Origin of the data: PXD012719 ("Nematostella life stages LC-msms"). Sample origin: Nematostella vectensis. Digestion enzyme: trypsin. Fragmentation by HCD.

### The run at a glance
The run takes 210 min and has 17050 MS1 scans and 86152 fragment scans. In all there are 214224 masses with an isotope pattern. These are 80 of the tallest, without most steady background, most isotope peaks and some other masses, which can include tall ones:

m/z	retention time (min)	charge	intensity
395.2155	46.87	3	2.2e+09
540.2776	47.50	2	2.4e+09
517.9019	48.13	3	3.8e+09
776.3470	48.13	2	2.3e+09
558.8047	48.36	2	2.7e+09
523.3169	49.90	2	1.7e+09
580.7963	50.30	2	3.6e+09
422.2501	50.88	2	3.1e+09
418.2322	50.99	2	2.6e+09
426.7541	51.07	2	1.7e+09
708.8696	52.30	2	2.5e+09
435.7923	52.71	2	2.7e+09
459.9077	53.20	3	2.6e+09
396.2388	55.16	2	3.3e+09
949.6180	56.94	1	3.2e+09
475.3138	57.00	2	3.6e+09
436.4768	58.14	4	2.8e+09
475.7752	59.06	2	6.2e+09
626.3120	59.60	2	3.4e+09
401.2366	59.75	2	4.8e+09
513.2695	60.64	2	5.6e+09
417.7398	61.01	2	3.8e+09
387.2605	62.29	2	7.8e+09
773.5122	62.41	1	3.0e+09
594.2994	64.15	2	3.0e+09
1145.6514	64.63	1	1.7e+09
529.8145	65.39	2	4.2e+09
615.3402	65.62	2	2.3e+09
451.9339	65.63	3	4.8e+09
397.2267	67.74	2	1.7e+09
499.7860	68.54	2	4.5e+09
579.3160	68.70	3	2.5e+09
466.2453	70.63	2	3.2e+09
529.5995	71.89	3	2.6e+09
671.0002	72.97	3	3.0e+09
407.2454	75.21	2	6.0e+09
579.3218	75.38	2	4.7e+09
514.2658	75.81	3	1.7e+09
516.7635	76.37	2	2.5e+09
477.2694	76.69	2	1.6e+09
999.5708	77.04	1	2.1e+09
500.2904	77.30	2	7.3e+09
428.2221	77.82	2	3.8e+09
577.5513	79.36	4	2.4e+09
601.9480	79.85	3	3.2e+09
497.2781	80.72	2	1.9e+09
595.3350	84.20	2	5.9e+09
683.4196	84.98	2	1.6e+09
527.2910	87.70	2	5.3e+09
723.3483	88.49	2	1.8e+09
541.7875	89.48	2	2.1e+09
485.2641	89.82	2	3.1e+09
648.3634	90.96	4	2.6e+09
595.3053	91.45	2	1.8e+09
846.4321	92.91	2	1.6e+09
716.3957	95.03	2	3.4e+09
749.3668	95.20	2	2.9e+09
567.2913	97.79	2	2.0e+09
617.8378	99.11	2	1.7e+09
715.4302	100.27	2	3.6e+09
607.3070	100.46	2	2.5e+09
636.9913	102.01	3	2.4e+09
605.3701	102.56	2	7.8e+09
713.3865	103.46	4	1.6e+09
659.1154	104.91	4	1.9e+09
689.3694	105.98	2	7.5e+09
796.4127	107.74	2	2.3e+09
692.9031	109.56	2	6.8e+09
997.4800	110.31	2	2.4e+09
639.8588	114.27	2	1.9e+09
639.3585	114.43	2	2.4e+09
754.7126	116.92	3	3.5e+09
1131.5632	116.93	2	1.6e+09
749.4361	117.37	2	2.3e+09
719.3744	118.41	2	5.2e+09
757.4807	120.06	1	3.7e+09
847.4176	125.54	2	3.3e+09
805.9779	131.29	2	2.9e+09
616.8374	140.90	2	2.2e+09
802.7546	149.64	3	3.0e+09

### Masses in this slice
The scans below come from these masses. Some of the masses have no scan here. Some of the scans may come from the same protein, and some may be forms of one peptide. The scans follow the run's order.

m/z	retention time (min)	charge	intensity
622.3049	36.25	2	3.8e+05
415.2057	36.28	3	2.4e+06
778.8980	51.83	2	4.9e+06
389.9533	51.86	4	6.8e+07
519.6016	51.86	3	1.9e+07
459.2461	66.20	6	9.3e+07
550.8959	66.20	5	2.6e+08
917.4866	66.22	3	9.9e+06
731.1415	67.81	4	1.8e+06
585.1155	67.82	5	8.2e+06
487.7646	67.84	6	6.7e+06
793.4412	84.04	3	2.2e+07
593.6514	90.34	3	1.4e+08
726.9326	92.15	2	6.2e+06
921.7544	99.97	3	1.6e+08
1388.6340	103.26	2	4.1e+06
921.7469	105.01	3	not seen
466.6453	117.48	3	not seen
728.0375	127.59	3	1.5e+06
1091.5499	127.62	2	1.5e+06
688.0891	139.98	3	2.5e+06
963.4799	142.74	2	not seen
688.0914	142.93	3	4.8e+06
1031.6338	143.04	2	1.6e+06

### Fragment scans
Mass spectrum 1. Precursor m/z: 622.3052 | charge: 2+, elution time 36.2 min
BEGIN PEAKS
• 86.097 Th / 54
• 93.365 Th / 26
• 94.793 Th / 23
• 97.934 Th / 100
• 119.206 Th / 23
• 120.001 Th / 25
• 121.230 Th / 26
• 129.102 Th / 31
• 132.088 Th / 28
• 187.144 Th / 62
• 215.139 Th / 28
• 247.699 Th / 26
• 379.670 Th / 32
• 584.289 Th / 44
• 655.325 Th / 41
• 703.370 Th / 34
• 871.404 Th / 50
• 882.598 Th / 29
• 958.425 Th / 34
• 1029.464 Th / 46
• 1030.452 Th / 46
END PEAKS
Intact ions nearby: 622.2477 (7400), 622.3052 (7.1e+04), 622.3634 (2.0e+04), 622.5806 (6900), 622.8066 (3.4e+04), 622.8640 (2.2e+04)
Top candidate: ITASSEANSAHR (prob. 90%)
Interpreted peaks:
187.144  a2
86.097  imm(L/I)
871.404  y8
1029.464  y10
584.289  y5
655.325  y6
958.425  y9
215.139  b2

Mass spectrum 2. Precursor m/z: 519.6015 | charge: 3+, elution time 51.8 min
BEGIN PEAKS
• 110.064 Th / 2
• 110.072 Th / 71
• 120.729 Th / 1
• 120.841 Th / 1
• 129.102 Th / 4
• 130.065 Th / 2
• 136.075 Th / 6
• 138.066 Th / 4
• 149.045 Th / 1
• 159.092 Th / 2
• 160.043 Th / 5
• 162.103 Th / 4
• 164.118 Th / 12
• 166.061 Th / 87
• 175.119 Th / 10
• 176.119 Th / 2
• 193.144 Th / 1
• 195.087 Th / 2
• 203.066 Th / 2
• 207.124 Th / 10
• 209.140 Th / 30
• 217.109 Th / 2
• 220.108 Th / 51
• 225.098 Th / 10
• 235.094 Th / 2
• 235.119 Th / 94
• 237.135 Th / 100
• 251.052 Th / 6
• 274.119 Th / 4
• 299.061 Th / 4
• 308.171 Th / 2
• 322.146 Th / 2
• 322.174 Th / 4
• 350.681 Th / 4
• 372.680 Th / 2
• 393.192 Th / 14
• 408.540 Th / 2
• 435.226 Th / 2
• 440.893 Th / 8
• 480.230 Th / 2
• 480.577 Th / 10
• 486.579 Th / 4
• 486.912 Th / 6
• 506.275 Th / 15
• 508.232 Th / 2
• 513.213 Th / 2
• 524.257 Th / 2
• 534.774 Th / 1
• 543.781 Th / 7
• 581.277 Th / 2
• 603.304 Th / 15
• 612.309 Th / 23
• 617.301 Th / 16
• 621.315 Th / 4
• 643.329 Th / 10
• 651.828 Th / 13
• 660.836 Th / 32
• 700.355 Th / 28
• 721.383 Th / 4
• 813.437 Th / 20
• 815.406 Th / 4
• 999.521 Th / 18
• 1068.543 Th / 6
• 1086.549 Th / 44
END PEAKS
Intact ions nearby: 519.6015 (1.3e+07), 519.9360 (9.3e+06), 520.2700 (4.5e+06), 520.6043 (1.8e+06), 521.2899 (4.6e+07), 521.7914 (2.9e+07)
Top candidate: VHPHSWLGHISMR (prob. 99%)
Interpreted peaks:
237.135  b2
235.119  int HP
110.072  imm(H)
1086.549  y9
660.836  y11^2
209.140  a2
700.355  y6
612.309  y10^2
813.437  y7
999.521  y8
506.275  y4
603.304  y10-H2O^2
393.192  y3
651.828  y11-H2O^2
175.119  y1
643.329  y5
207.124  int HP-CO
225.098  int HS
440.893  y11^3
543.781  y9^2
1068.543  y9-H2O
486.912  y12^3 13C
350.681  y6^2
274.119  int SW
486.579  y12^3
621.315  int PHSWL
322.174  y5^2
508.232  int PHSW
308.171  int LGH
110.064  b2-H2O^2
408.540  y10^3
195.087  int GH
159.092  imm(W)
372.680  b6^2
534.774  y9-H2O^2

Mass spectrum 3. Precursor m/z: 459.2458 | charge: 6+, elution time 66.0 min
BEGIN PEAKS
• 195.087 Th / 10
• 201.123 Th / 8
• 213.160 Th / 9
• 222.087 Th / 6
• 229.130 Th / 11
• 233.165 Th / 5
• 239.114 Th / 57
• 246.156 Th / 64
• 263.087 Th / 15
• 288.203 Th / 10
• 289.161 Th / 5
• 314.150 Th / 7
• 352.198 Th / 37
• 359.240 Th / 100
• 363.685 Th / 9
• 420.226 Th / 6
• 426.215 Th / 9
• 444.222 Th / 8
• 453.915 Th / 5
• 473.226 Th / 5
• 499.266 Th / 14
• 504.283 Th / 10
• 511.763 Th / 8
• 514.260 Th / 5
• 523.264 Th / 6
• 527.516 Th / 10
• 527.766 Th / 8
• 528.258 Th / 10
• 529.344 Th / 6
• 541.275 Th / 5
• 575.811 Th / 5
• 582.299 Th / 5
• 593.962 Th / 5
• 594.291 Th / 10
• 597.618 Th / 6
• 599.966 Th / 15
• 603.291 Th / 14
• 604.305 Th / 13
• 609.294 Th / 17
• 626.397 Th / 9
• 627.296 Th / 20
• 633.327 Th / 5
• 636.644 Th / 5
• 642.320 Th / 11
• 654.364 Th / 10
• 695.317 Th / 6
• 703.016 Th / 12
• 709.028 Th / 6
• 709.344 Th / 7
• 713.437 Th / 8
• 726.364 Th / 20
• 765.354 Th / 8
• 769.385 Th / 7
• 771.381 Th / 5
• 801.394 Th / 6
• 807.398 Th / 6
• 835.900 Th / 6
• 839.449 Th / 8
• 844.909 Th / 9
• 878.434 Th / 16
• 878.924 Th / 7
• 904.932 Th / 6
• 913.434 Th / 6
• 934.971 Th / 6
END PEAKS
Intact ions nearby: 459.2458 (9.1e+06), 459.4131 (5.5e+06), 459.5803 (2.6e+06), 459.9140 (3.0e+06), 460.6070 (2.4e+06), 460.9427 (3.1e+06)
Top candidate: THIFTGNTDQHHIVSHVISPAVIAR (prob. 99%)
Interpreted peaks:
359.240  y3
246.156  y2
239.114  b2
352.198  b3
609.294  b16^3
499.266  b4
642.320  b17^3
229.130  y2-NH3
626.397  y6
213.160  int IV
844.909  b15^2
201.123  int IS
713.437  y7
913.434  b16^2
695.317  b12^2
709.028  b19^3
835.900  b15-H2O^2
529.344  y5
904.932  b16-NH3^2
801.394  b14^2
771.381  b7
582.299  b5-H2O

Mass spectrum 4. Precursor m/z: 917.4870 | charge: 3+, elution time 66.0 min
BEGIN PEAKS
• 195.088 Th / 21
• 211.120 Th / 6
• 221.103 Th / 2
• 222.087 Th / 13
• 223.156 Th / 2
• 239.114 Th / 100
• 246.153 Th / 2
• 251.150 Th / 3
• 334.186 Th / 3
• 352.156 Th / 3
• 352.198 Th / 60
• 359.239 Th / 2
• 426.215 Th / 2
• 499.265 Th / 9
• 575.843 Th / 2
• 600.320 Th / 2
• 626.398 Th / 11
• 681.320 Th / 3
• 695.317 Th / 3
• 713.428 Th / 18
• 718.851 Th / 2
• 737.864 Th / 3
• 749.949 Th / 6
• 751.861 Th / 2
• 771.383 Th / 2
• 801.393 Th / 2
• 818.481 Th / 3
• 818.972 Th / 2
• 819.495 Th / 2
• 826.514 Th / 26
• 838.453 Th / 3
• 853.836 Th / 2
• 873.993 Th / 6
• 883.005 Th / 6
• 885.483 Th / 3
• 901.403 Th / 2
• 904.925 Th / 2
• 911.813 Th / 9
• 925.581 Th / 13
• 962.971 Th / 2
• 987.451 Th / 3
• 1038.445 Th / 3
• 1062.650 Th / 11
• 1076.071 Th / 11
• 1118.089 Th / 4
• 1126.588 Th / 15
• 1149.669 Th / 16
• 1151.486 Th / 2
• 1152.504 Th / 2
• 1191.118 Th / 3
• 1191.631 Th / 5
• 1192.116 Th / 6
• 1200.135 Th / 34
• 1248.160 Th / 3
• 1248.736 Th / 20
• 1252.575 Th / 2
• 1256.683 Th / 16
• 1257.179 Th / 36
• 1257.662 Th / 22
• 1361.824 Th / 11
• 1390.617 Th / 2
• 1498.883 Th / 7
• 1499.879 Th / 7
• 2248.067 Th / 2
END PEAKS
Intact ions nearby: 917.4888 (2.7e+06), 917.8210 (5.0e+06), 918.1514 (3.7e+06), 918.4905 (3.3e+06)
The same neutral mass as scan 3, at another charge and at about the same time. The peaks in common include that scan's b4, b7, b12^2, b14^2, y2, y3, y6 and y7.
Top candidate: THIFTGNTDQHHIVSHVISPAVIAR (prob. 99%)
Interpreted peaks:
239.114  b2
352.198  b3
1257.179  y23^2 13C
1200.135  y22^2
826.514  y8
1248.736  y12
713.428  y7
1149.669  y11
1256.683  y23^2
1126.588  y21^2
925.581  y9
626.398  y6
1361.824  y13
1076.071  y20^2
1062.650  y10
911.813  precursor-NH3^3
499.265  b4
1499.879  y14 13C
1498.883  y14
873.993  y16-NH3^2
211.120  a2
749.949  y14^2
1191.631  y22-NH3^2
1118.089  y21-NH3^2
818.481  y15^2
334.186  b3-H2O
1248.160  y23-NH3^2
695.317  b12^2
251.150  int HI
1191.118  y22-H2O^2
987.451  b9
1252.575  b11
801.393  b14^2
962.971  b17^2
751.861  b13^2
223.156  int HI-CO
359.239  y3
904.925  b16-NH3^2
600.320  b5
221.103  b2-H2O
246.153  y2
771.383  b7

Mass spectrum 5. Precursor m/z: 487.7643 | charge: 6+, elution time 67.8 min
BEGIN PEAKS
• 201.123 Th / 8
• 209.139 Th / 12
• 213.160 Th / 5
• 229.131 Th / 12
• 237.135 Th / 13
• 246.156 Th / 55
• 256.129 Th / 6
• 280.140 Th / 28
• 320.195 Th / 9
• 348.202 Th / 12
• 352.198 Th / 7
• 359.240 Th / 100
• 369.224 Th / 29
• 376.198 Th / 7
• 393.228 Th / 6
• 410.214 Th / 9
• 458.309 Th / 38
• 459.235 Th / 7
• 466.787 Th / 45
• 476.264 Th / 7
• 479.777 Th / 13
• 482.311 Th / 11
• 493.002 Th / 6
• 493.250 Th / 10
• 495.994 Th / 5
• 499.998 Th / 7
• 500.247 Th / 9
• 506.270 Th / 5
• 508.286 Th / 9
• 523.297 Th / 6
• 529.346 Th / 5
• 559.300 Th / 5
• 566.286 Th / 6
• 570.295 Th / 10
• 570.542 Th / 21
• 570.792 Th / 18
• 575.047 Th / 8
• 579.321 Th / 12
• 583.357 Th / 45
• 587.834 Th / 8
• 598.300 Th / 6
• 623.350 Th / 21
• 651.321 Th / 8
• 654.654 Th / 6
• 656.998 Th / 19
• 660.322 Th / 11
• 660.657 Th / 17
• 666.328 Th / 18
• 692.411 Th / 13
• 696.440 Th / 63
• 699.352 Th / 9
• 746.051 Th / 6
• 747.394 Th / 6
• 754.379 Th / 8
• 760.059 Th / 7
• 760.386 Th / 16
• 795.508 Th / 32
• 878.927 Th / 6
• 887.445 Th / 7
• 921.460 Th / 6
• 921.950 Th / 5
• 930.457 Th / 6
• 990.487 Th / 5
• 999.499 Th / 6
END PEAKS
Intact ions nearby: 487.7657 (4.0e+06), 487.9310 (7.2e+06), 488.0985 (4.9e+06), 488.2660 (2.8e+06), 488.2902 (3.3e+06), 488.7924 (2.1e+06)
Top candidate: (carb)-KTHIFTGNTDQHHIVSHVISPAVIAR (prob. 40%) / another sequence or form (prob. 60%)
Interpreted peaks:
359.240  y3
246.156  y2
458.309  y4
666.328  b17^3
229.131  y2-NH3
410.214  b3
699.352  b18^3
754.379  b6-NH3
352.198  int THI
523.297  b4
930.457  b16^2
921.460  b16-H2O^2
256.129  b2-NH3
921.950  b16-NH3^2
990.487  b17-NH3^2
529.346  y5
506.270  b4-NH3

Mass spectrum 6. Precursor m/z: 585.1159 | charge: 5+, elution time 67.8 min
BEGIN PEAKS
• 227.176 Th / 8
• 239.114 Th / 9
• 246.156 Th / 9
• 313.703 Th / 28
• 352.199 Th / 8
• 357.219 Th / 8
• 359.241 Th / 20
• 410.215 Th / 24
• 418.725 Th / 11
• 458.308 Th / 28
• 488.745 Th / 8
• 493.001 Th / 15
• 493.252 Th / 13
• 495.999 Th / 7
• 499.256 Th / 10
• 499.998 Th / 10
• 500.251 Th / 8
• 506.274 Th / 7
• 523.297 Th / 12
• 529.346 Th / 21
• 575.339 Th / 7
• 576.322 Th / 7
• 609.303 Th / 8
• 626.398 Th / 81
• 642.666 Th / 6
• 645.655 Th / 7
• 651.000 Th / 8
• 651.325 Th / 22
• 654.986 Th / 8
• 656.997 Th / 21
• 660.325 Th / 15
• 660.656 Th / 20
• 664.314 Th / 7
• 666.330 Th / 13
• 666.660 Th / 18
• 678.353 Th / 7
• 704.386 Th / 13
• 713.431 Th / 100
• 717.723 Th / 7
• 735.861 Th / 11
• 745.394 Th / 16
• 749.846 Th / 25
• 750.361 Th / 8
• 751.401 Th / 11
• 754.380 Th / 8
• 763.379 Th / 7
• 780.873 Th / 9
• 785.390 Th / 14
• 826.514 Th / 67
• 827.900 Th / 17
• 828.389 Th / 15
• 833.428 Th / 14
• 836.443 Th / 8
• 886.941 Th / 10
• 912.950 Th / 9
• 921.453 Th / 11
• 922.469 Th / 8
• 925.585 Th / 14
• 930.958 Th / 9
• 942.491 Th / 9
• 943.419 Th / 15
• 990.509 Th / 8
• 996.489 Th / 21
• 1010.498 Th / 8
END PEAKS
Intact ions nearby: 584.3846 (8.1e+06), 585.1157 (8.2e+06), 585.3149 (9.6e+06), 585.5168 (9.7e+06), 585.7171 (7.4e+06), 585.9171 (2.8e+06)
Against scan 4, this peptide measures about 171.10 Da heavier. Recurring here: that scan's y2, y3, y6, y7, y8 and y9. Shifted by that mass, divided by the ion's charge: scan 4's b2 to 410.215 (b3 here), b3 to 523.297 (b4 here), b12^2 to 780.873 (b13^2 here), b14^2 to 886.941 (b15^2 here).
Top candidate: (carb)-KTHIFTGNTDQHHIVSHVISPAVIAR (prob. 85%) / another sequence or form (prob. 15%)
Interpreted peaks:
713.431  y7
626.398  y6
826.514  y8
313.703  y6^2
458.308  y4
410.215  b3
529.346  y5
359.241  y3
666.660  b17^3 13C
925.585  y9
666.330  b17^3
523.297  b4
921.453  b16-H2O^2
751.401  y21^3
886.941  b15^2
246.156  y2
239.114  int TH
780.873  b13^2
352.199  int THI
357.219  y7^2
717.723  y20^3
506.274  b4-NH3
575.339  y11^2

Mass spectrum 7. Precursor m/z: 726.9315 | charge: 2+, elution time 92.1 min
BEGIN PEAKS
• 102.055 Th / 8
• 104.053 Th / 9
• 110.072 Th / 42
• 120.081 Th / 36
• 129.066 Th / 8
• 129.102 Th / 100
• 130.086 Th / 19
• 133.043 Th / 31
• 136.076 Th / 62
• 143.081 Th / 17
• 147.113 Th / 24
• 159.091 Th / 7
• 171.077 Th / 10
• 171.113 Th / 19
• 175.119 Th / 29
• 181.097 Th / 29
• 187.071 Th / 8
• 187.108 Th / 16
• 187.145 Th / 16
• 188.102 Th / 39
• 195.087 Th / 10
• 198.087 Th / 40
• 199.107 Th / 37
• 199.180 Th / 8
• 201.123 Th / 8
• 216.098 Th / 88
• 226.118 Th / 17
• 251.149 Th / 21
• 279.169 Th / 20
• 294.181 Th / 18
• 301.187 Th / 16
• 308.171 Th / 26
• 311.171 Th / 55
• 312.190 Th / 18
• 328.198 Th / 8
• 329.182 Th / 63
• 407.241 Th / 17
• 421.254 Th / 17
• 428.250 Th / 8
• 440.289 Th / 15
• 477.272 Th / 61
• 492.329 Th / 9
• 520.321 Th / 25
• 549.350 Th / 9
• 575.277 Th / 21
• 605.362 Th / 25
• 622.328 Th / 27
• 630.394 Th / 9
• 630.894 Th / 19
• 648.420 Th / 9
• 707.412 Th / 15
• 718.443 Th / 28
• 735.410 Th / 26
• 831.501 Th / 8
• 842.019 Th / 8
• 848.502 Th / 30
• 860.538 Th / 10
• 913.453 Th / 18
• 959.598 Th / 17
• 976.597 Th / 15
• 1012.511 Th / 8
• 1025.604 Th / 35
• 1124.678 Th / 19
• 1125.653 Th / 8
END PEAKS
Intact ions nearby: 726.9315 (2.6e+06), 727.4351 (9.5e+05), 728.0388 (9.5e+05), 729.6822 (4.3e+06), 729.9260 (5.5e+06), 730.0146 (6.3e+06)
Top candidate: NTIVGHILKPTIF (prob. 99%)
Interpreted peaks:
216.098  b2
329.182  b3
477.272  y4
311.171  b3-H2O
110.072  imm(H)
198.087  b2-H2O
188.102  a2
199.107  int PT
120.081  imm(F)
1025.604  y9
848.502  b8
181.097  int PT-H2O
718.443  y6
622.328  b6
735.410  b7
308.171  int GHI
605.362  y5
251.149  int HI
279.169  y2
1124.678  y10
171.113  int PT-CO
294.181  int PTI-H2O
312.190  int PTI
407.241  int IVGH
421.254  int GHIL
301.187  a3
440.289  int LKPT
976.597  b9
707.412  a7
195.087  int GH
492.329  int HILK
428.250  b4

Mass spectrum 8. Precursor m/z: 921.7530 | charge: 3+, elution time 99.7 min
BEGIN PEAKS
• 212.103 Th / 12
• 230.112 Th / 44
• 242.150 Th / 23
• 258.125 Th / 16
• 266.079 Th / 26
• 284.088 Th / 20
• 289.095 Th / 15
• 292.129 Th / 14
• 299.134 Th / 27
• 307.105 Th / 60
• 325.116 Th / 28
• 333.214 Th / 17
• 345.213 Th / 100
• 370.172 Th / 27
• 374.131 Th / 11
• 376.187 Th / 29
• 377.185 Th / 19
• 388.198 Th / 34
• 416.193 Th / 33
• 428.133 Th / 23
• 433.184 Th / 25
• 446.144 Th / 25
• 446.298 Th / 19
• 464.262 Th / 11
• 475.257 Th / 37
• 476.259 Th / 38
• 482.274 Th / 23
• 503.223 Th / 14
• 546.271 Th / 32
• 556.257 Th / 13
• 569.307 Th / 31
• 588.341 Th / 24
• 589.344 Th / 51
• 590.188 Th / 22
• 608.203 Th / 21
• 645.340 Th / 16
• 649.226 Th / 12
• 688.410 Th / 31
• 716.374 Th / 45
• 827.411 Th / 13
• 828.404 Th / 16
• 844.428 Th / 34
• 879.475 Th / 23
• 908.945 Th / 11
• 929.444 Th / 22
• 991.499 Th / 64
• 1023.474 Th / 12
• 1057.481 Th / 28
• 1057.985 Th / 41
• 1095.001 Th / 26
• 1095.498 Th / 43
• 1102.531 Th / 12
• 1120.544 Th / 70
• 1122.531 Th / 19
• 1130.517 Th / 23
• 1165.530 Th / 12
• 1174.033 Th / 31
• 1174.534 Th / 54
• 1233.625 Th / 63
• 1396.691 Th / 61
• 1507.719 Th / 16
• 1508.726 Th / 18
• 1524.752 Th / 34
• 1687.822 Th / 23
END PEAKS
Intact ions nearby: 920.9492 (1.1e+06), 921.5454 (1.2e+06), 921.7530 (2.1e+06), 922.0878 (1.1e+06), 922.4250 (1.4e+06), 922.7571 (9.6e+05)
Top candidate: TGAWSAGSNDQYQYLEFQFSHPTK selected as M+1 (prob. 80%) / another sequence or form (prob. 20%)
Interpreted peaks:
345.213  y3
1120.544  y9
991.499  y8
1233.625  y10
1396.691  y11
1174.534  y20^2 13C
716.374  y6
230.112  b3
1095.498  y18^2 13C
1057.985  y17-NH3^2
1524.752  y12
844.428  y7
388.198  a4
416.193  b4
569.307  y5
1174.033  y20^2
1057.481  y17-H2O^2
1095.001  y18^2
1130.517  y19^2
1687.822  y13
482.274  y4
1508.726  y12-NH3 13C
1507.719  y12-NH3
258.125  int AW
292.129  int QY
503.223  b5
556.257  b6-H2O
827.411  y7-NH3
1165.530  y20-NH3^2
212.103  b3-H2O
1102.531  y9-H2O
374.131  int GSND
464.262  y4-H2O

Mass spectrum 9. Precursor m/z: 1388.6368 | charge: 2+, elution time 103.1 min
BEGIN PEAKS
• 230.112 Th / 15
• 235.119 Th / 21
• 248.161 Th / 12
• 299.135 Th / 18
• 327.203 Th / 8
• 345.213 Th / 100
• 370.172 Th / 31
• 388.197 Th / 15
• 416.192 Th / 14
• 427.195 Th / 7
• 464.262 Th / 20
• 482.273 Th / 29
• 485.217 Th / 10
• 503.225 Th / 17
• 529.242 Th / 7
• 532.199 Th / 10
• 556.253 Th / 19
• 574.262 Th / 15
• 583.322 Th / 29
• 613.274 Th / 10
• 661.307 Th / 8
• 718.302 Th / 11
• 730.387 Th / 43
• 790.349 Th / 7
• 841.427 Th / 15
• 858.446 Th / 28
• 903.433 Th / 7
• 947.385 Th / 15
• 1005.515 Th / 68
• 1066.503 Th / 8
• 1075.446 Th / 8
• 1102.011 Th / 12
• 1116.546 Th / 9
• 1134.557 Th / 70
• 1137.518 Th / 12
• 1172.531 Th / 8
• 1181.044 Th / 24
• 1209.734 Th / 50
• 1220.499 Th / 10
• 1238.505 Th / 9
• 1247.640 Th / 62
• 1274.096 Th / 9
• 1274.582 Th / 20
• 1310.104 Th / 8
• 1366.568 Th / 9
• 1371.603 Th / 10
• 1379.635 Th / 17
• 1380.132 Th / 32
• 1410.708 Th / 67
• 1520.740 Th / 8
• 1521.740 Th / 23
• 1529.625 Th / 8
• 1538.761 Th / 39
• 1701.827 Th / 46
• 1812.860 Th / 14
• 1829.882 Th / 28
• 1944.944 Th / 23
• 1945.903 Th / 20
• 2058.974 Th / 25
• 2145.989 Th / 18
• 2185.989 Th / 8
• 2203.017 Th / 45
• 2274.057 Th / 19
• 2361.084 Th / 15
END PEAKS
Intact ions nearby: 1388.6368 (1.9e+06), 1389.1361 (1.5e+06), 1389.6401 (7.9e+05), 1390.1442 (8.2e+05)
Top candidate: no peptide assigned

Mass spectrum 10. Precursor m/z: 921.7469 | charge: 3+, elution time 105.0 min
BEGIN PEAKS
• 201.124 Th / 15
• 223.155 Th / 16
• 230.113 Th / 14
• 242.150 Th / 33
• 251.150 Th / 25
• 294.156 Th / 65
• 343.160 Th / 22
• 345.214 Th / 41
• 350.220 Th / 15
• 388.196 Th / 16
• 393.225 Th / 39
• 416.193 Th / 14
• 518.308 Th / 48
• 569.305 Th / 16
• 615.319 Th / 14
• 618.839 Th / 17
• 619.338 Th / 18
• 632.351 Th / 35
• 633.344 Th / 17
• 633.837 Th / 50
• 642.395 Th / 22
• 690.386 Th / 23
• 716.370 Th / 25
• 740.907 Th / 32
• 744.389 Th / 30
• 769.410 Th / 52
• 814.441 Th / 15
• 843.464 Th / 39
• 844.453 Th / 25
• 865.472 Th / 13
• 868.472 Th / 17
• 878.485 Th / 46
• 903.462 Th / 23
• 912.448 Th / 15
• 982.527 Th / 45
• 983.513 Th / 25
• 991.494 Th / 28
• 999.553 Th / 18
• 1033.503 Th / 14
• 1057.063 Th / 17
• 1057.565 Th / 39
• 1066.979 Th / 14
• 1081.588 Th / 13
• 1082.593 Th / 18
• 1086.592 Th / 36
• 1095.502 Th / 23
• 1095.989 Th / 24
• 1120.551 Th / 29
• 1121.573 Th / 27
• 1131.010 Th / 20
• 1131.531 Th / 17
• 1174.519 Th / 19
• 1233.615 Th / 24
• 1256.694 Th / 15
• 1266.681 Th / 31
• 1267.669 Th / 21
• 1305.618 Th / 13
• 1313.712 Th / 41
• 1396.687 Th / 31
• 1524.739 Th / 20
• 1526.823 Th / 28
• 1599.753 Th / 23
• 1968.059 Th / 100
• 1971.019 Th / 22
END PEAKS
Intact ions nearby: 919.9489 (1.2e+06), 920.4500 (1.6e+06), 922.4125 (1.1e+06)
Top candidate: TGAWSAGSN(deam)DQYQYLEFQFSHPTK (prob. 60%) / TGAWSAGSNDQ(deam)YQYLEFQFSHPTK (prob. 30%)
These differ only in where the modification sits.
Interpreted peaks (best match):
345.214  y3
1396.687  y11
1120.551  y9
991.494  y8
716.370  y6
1233.615  y10
1095.502  y18^2
1131.010  y19^2
1524.739  y12
1174.519  y20^2
388.196  a4
569.305  y5
1066.979  y17^2
230.113  b3
416.193  b4

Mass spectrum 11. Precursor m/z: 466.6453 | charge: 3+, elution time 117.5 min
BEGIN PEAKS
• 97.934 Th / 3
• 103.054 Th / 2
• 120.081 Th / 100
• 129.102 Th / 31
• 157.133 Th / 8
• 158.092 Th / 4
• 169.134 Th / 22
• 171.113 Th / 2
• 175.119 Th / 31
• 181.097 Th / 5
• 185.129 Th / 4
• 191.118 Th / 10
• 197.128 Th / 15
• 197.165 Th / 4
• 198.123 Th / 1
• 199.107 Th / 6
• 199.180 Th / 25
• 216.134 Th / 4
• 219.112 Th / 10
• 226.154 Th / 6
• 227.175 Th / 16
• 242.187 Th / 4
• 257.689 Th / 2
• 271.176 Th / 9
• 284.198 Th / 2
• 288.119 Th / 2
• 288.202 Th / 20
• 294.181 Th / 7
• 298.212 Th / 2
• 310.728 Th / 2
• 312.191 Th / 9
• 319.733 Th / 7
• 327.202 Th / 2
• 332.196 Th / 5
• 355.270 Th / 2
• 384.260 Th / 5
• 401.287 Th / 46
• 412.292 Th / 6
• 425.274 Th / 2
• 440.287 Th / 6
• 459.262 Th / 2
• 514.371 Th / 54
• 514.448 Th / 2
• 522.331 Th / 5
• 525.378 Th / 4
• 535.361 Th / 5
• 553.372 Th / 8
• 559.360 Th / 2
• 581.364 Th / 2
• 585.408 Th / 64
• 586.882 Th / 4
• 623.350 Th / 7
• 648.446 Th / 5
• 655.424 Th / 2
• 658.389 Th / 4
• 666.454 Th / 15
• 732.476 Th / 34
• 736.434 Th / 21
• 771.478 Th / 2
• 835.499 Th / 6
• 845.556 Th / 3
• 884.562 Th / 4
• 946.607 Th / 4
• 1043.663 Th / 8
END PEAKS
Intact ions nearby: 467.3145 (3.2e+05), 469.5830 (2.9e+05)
Top candidate: ILKPTIFALLLR (prob. 99%)
Interpreted peaks:
120.081  imm(F)
585.408  y5
514.371  y4
401.287  y3
732.476  y6
175.119  y1
199.180  a2
169.134  b3-H2O^2
288.202  y2
227.175  b2
666.454  b6
191.118  int FA-CO
219.112  int FA
312.191  int PTI
271.176  y2-NH3
157.133  int AL-CO
553.372  b5
1043.663  y9
294.181  int PTI-H2O
199.107  int PT
440.287  int LKPT
226.154  int KP
535.361  b5-H2O
332.196  int IFA
522.331  y9^2
181.097  int PT-H2O
648.446  b6-H2O
384.260  y3-NH3
185.129  int AL
884.562  b8
525.378  a5
946.607  y8
158.092  y1-NH3
242.187  int LK
845.556  y7
327.202  int KPT
298.212  int ALL
459.262  int PTIF
257.689  y4^2
171.113  int PT-CO
355.270  b3

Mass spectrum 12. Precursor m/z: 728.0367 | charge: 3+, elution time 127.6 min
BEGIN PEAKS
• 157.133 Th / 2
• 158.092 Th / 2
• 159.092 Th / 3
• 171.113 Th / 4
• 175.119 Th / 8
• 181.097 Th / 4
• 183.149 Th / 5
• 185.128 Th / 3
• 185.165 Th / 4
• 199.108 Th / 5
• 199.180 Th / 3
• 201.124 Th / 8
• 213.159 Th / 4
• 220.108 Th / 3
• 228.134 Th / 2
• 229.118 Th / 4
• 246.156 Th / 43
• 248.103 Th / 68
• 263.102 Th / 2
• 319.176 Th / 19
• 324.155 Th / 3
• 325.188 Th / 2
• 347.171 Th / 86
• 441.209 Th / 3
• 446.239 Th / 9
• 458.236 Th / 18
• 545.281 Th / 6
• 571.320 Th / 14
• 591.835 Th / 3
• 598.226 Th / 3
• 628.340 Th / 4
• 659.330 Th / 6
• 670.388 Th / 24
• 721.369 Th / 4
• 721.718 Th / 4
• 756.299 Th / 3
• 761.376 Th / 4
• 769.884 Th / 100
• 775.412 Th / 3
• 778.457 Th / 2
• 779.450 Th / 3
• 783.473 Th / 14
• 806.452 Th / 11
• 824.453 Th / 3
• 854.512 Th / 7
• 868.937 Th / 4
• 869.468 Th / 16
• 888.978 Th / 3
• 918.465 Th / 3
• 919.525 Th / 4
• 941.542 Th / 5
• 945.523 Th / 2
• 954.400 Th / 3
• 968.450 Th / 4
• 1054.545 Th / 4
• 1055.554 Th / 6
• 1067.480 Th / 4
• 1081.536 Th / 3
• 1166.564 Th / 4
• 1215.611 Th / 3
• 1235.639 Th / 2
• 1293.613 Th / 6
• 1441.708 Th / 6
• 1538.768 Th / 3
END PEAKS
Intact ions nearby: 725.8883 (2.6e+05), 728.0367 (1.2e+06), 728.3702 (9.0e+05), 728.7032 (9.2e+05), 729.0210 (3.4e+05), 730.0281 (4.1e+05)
Top candidate: (carb)-GFVVPTPPEC(cam)NSAIVLPDAR (prob. 85%) / another sequence or form (prob. 15%)
Interpreted peaks:
769.884  y14^2
347.171  b3
248.103  b2
246.156  y2
670.388  y6
319.176  a3
458.236  y4
571.320  y5
783.473  y7
446.239  b4
175.119  y1
854.512  y8
1441.708  y13
941.542  y9
199.108  int PT
868.937  y16^2
185.165  int IV-CO
171.113  int PT-CO
761.376  y14-NH3^2
181.097  y3^2
213.159  int IV
220.108  a2
324.155  int PPE
598.226  int PPEC(cam)N
185.128  int AI
441.209  y4-NH3
1215.611  y11
918.465  y17^2
1538.768  y14
157.133  int AI-CO
158.092  y1-NH3

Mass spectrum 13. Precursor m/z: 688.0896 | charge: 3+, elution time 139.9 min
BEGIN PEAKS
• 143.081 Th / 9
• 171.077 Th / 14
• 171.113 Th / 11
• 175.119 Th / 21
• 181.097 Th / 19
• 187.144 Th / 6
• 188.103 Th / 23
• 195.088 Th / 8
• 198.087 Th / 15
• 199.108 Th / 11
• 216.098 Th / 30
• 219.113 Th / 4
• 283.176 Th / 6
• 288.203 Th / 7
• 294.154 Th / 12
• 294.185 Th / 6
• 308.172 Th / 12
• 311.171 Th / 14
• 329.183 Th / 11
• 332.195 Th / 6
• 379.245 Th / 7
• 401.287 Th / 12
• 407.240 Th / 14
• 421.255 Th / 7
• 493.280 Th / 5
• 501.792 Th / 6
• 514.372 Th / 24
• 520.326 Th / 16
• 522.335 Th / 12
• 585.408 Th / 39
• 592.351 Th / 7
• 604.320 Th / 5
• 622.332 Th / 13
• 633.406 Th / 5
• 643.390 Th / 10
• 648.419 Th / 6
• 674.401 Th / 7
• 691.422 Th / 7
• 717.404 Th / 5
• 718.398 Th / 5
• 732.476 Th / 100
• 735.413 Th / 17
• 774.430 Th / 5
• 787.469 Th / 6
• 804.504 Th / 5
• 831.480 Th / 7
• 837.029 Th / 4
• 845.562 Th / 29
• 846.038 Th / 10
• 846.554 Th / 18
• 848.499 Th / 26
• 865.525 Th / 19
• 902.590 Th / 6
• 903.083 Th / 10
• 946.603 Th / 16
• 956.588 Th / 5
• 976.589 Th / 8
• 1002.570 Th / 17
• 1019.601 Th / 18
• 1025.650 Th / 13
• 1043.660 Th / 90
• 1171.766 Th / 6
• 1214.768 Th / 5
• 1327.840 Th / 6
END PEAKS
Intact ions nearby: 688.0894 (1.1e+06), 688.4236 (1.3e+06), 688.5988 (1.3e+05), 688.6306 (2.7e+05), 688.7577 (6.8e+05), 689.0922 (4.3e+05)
Against scan 7, the neutral mass is about 609.40 Da heavier. Shared peaks include scan 7's b2, b3, b6, b7 and b8. Moved by the same mass: scan 7's y5 to 1214.768 (y10 here), y6 to 1327.840 (y11 here).
Top candidate: NTIVGHILK(carb)PTIFALLLR (prob. 90%)
Interpreted peaks:
732.476  y6
1043.660  y9
585.408  y5
216.098  b2
845.562  y7
848.499  b8
514.372  y4
188.103  a2
175.119  y1
181.097  int PT-H2O
1019.601  b9
1002.570  b9-NH3
735.413  b7
946.603  y8
198.087  b2-H2O
311.171  b3-H2O
407.240  int IVGH
1025.650  y9-H2O
622.332  b6
308.172  int GHI
522.335  y9^2
401.287  y3
294.154  int VGH
171.113  int PT-CO
199.108  int PT
329.183  b3
195.088  int GH
288.203  y2
421.255  int GHIL
501.792  b9-NH3^2
1327.840  y11
332.195  int IFA
604.320  b6-H2O
1214.768  y10
717.404  b7-H2O
219.113  int FA

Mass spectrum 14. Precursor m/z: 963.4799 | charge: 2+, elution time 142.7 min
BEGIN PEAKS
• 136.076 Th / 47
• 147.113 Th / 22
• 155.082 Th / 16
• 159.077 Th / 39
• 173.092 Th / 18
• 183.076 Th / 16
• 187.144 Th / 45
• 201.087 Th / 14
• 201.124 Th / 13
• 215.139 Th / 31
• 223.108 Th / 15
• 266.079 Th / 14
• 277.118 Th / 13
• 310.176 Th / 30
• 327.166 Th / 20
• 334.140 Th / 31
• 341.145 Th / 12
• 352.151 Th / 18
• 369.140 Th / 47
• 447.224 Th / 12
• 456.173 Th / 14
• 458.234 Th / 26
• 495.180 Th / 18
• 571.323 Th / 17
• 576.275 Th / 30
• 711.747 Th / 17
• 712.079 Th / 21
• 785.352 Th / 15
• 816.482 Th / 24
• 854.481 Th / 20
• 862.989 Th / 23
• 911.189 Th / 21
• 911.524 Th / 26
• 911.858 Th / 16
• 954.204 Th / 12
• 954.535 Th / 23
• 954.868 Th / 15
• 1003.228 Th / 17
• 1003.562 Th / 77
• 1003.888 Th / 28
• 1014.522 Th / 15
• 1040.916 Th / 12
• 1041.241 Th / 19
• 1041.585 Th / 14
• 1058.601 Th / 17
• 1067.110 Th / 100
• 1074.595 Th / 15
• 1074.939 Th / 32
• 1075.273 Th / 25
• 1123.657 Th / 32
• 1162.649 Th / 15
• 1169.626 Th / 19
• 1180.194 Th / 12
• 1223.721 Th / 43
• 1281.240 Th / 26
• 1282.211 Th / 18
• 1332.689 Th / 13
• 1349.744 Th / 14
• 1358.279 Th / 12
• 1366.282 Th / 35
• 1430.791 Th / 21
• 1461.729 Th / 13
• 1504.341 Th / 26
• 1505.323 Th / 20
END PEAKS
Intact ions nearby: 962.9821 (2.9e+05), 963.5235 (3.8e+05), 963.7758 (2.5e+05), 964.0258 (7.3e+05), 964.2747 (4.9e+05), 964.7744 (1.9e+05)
Top candidate: SYTIEYSLDGALFTAFK (prob. 90%)
Interpreted peaks:
136.076  imm(Y)
334.140  b3-H2O
147.113  y1
854.481  y8
1169.626  y11
352.151  b3
223.108  a2
1461.729  y13
1332.689  y12
447.224  b4-H2O

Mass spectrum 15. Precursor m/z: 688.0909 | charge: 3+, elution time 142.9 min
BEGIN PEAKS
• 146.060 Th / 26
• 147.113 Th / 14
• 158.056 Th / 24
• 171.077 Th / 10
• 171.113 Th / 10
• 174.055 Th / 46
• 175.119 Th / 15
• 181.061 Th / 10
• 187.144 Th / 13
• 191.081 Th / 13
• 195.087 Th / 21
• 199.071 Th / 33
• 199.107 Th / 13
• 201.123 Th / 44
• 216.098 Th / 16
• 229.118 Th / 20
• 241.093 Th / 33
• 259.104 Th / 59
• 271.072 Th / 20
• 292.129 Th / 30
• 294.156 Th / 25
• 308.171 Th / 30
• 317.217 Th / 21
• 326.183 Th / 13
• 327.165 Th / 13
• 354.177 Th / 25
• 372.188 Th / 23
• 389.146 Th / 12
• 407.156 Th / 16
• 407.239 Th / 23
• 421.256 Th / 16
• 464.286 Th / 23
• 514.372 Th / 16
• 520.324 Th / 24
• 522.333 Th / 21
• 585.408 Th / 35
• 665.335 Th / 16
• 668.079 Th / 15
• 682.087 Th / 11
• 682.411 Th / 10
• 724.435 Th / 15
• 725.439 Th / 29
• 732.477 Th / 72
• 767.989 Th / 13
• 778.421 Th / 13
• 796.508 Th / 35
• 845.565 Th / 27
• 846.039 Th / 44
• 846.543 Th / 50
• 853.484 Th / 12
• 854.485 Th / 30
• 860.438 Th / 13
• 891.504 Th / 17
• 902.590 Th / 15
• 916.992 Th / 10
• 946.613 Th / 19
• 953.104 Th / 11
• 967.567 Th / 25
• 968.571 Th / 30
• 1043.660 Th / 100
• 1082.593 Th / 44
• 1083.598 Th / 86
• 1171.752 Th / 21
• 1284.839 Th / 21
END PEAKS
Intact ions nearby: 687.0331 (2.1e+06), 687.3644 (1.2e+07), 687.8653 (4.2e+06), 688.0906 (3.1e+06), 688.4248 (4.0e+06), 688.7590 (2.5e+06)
The same precursor as scan 13, but 3 min later. A modification may sit on another residue here, which would move the fragments between the two sites. Recurring here: scan 13's y1, y4, y5, y6, y7, y8, y9 and y9^2.
Top candidate: (carb)-NTIVGHILKPTIFALLLR (prob. 85%) / another sequence or form (prob. 15%)
Interpreted peaks:
1043.660  y9
732.477  y6
259.104  b2
846.543  y15^2 13C
846.039  y15^2
796.508  y14^2
585.408  y5
241.093  b2-H2O
308.171  int GHI
845.565  y7
294.156  int VGH
354.177  b3-H2O
158.056  b1
407.239  int IVGH
372.188  b3
522.333  y9^2
1284.839  y11
195.087  int GH
1171.752  y10
946.613  y8
891.504  b8
421.256  int GHIL
514.372  y4
665.335  b6
902.590  y16^2
175.119  y1
199.107  int PT
778.421  b7
767.989  y13^2
682.087  precursor-H2O^3
953.104  y17^2
682.411  precursor-NH3^3
171.113  int PT-CO

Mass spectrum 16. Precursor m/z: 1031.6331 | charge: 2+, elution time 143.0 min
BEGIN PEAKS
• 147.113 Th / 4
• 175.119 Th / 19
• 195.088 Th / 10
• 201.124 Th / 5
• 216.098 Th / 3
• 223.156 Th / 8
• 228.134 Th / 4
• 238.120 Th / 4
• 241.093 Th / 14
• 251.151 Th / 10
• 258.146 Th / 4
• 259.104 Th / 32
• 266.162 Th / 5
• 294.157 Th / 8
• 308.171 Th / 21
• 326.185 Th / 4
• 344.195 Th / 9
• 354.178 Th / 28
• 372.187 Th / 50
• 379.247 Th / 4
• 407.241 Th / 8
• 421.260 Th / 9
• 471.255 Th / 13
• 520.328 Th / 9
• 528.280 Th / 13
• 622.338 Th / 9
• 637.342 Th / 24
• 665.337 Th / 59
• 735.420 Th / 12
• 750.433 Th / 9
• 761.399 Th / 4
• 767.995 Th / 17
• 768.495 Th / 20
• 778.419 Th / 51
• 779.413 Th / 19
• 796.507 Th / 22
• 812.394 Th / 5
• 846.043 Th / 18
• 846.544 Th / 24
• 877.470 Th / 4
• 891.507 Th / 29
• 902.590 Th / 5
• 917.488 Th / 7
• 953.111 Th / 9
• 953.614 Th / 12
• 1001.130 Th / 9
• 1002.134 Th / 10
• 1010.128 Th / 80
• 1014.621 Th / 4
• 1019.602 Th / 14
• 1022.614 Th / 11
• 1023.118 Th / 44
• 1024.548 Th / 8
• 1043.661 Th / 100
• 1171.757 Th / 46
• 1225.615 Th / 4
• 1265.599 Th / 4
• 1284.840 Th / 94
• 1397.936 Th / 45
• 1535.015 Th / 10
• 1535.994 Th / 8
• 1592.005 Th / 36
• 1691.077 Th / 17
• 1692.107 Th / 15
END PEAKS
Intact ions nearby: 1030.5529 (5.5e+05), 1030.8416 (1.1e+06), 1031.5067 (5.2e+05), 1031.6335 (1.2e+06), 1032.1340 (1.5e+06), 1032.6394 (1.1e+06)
The same neutral mass as scan 15, in a different charge state and at about the same time. Shared peaks include scan 15's y9, y10, y11, y13^2, y14^2, y15^2, y16^2 and y17^2.
Top candidate: (carb)-NTIVGHILKPTIFALLLR (prob. 85%) / another sequence or form (prob. 15%)
Interpreted peaks:
1043.661  y9
1284.840  y11
665.337  b6
778.419  b7
372.187  b3
1171.757  y10
1397.936  y12
1023.118  precursor-NH3^2
1592.005  y14
259.104  b2
891.507  b8
354.178  b3-H2O
637.342  a6
846.544  y15^2 13C
796.507  y14^2
308.171  int GHI
768.495  y13^2 13C
175.119  y1
846.043  y15^2
1691.077  y15
767.995  y13^2
241.093  b2-H2O
1019.602  b9
471.255  b4
528.280  b5
953.614  y17^2 13C
195.088  int GH
251.151  int HI
421.260  int GHIL
344.195  a3
953.111  y17^2
407.241  int IVGH
294.157  int VGH
223.156  int HI-CO
902.590  y16^2
761.399  b7-NH3

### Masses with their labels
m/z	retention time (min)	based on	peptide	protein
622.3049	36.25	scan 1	ITASSEANSAHR	Uncharacterized protein (A7SV43)
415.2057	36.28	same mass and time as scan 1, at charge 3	ITASSEANSAHR	Uncharacterized protein (A7SV43)
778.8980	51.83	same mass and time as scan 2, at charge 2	VHPHSWLGHISMR	Uncharacterized protein (A7SV43)
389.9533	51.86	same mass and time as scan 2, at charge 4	VHPHSWLGHISMR	Uncharacterized protein (A7SV43)
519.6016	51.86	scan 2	VHPHSWLGHISMR	Uncharacterized protein (A7SV43)
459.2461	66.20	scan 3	THIFTGNTDQHHIVSHVISPAVIAR	Uncharacterized protein (A7SV43)
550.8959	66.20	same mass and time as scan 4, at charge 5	THIFTGNTDQHHIVSHVISPAVIAR	Uncharacterized protein (A7SV43)
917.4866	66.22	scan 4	THIFTGNTDQHHIVSHVISPAVIAR	Uncharacterized protein (A7SV43)
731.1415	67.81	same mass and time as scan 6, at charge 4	(carb)-KTHIFTGNTDQHHIVSHVISPAVIAR	Uncharacterized protein (A7SV43)
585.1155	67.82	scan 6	(carb)-KTHIFTGNTDQHHIVSHVISPAVIAR	Uncharacterized protein (A7SV43)
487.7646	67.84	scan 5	(carb)-KTHIFTGNTDQHHIVSHVISPAVIAR (only a guess)	Uncharacterized protein (A7SV43), if the peptide is right
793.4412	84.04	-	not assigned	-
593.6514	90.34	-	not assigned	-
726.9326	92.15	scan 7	NTIVGHILKPTIF	Uncharacterized protein (A7SV43)
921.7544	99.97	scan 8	TGAWSAGSNDQYQYLEFQFSHPTK selected as M+1 (uncertain)	Uncharacterized protein (A7SV43), if the peptide is right
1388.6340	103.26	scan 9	not assigned	-
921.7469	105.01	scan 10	TGAWSAGSN(deam)DQYQYLEFQFSHPTK (site uncertain)	Uncharacterized protein (A7SV43)
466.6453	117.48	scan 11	ILKPTIFALLLR	Uncharacterized protein (A7SV43)
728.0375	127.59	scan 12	(carb)-GFVVPTPPEC(cam)NSAIVLPDAR	Uncharacterized protein (A7SV43)
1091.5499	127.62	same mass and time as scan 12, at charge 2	(carb)-GFVVPTPPEC(cam)NSAIVLPDAR	Uncharacterized protein (A7SV43)
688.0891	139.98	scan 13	NTIVGHILK(carb)PTIFALLLR	Uncharacterized protein (A7SV43)
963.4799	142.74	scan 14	SYTIEYSLDGALFTAFK	Uncharacterized protein (A7SV43)
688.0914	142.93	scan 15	(carb)-NTIVGHILKPTIFALLLR	Uncharacterized protein (A7SV43)
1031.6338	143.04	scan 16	(carb)-NTIVGHILKPTIFALLLR	Uncharacterized protein (A7SV43)

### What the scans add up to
- Scans 1, 2, 3, 4, 6, 7, 10, 11, 12, 13, 14, 15 and 16: 10 peptides of Uncharacterized protein (NEMVEDRAFT_v1g247592, A7SV43). These scans cover residues 764-794, 803-834, 849-872, 890-906 and 910-935 of its 1323 residues. Scans 5 and 8 may belong here too.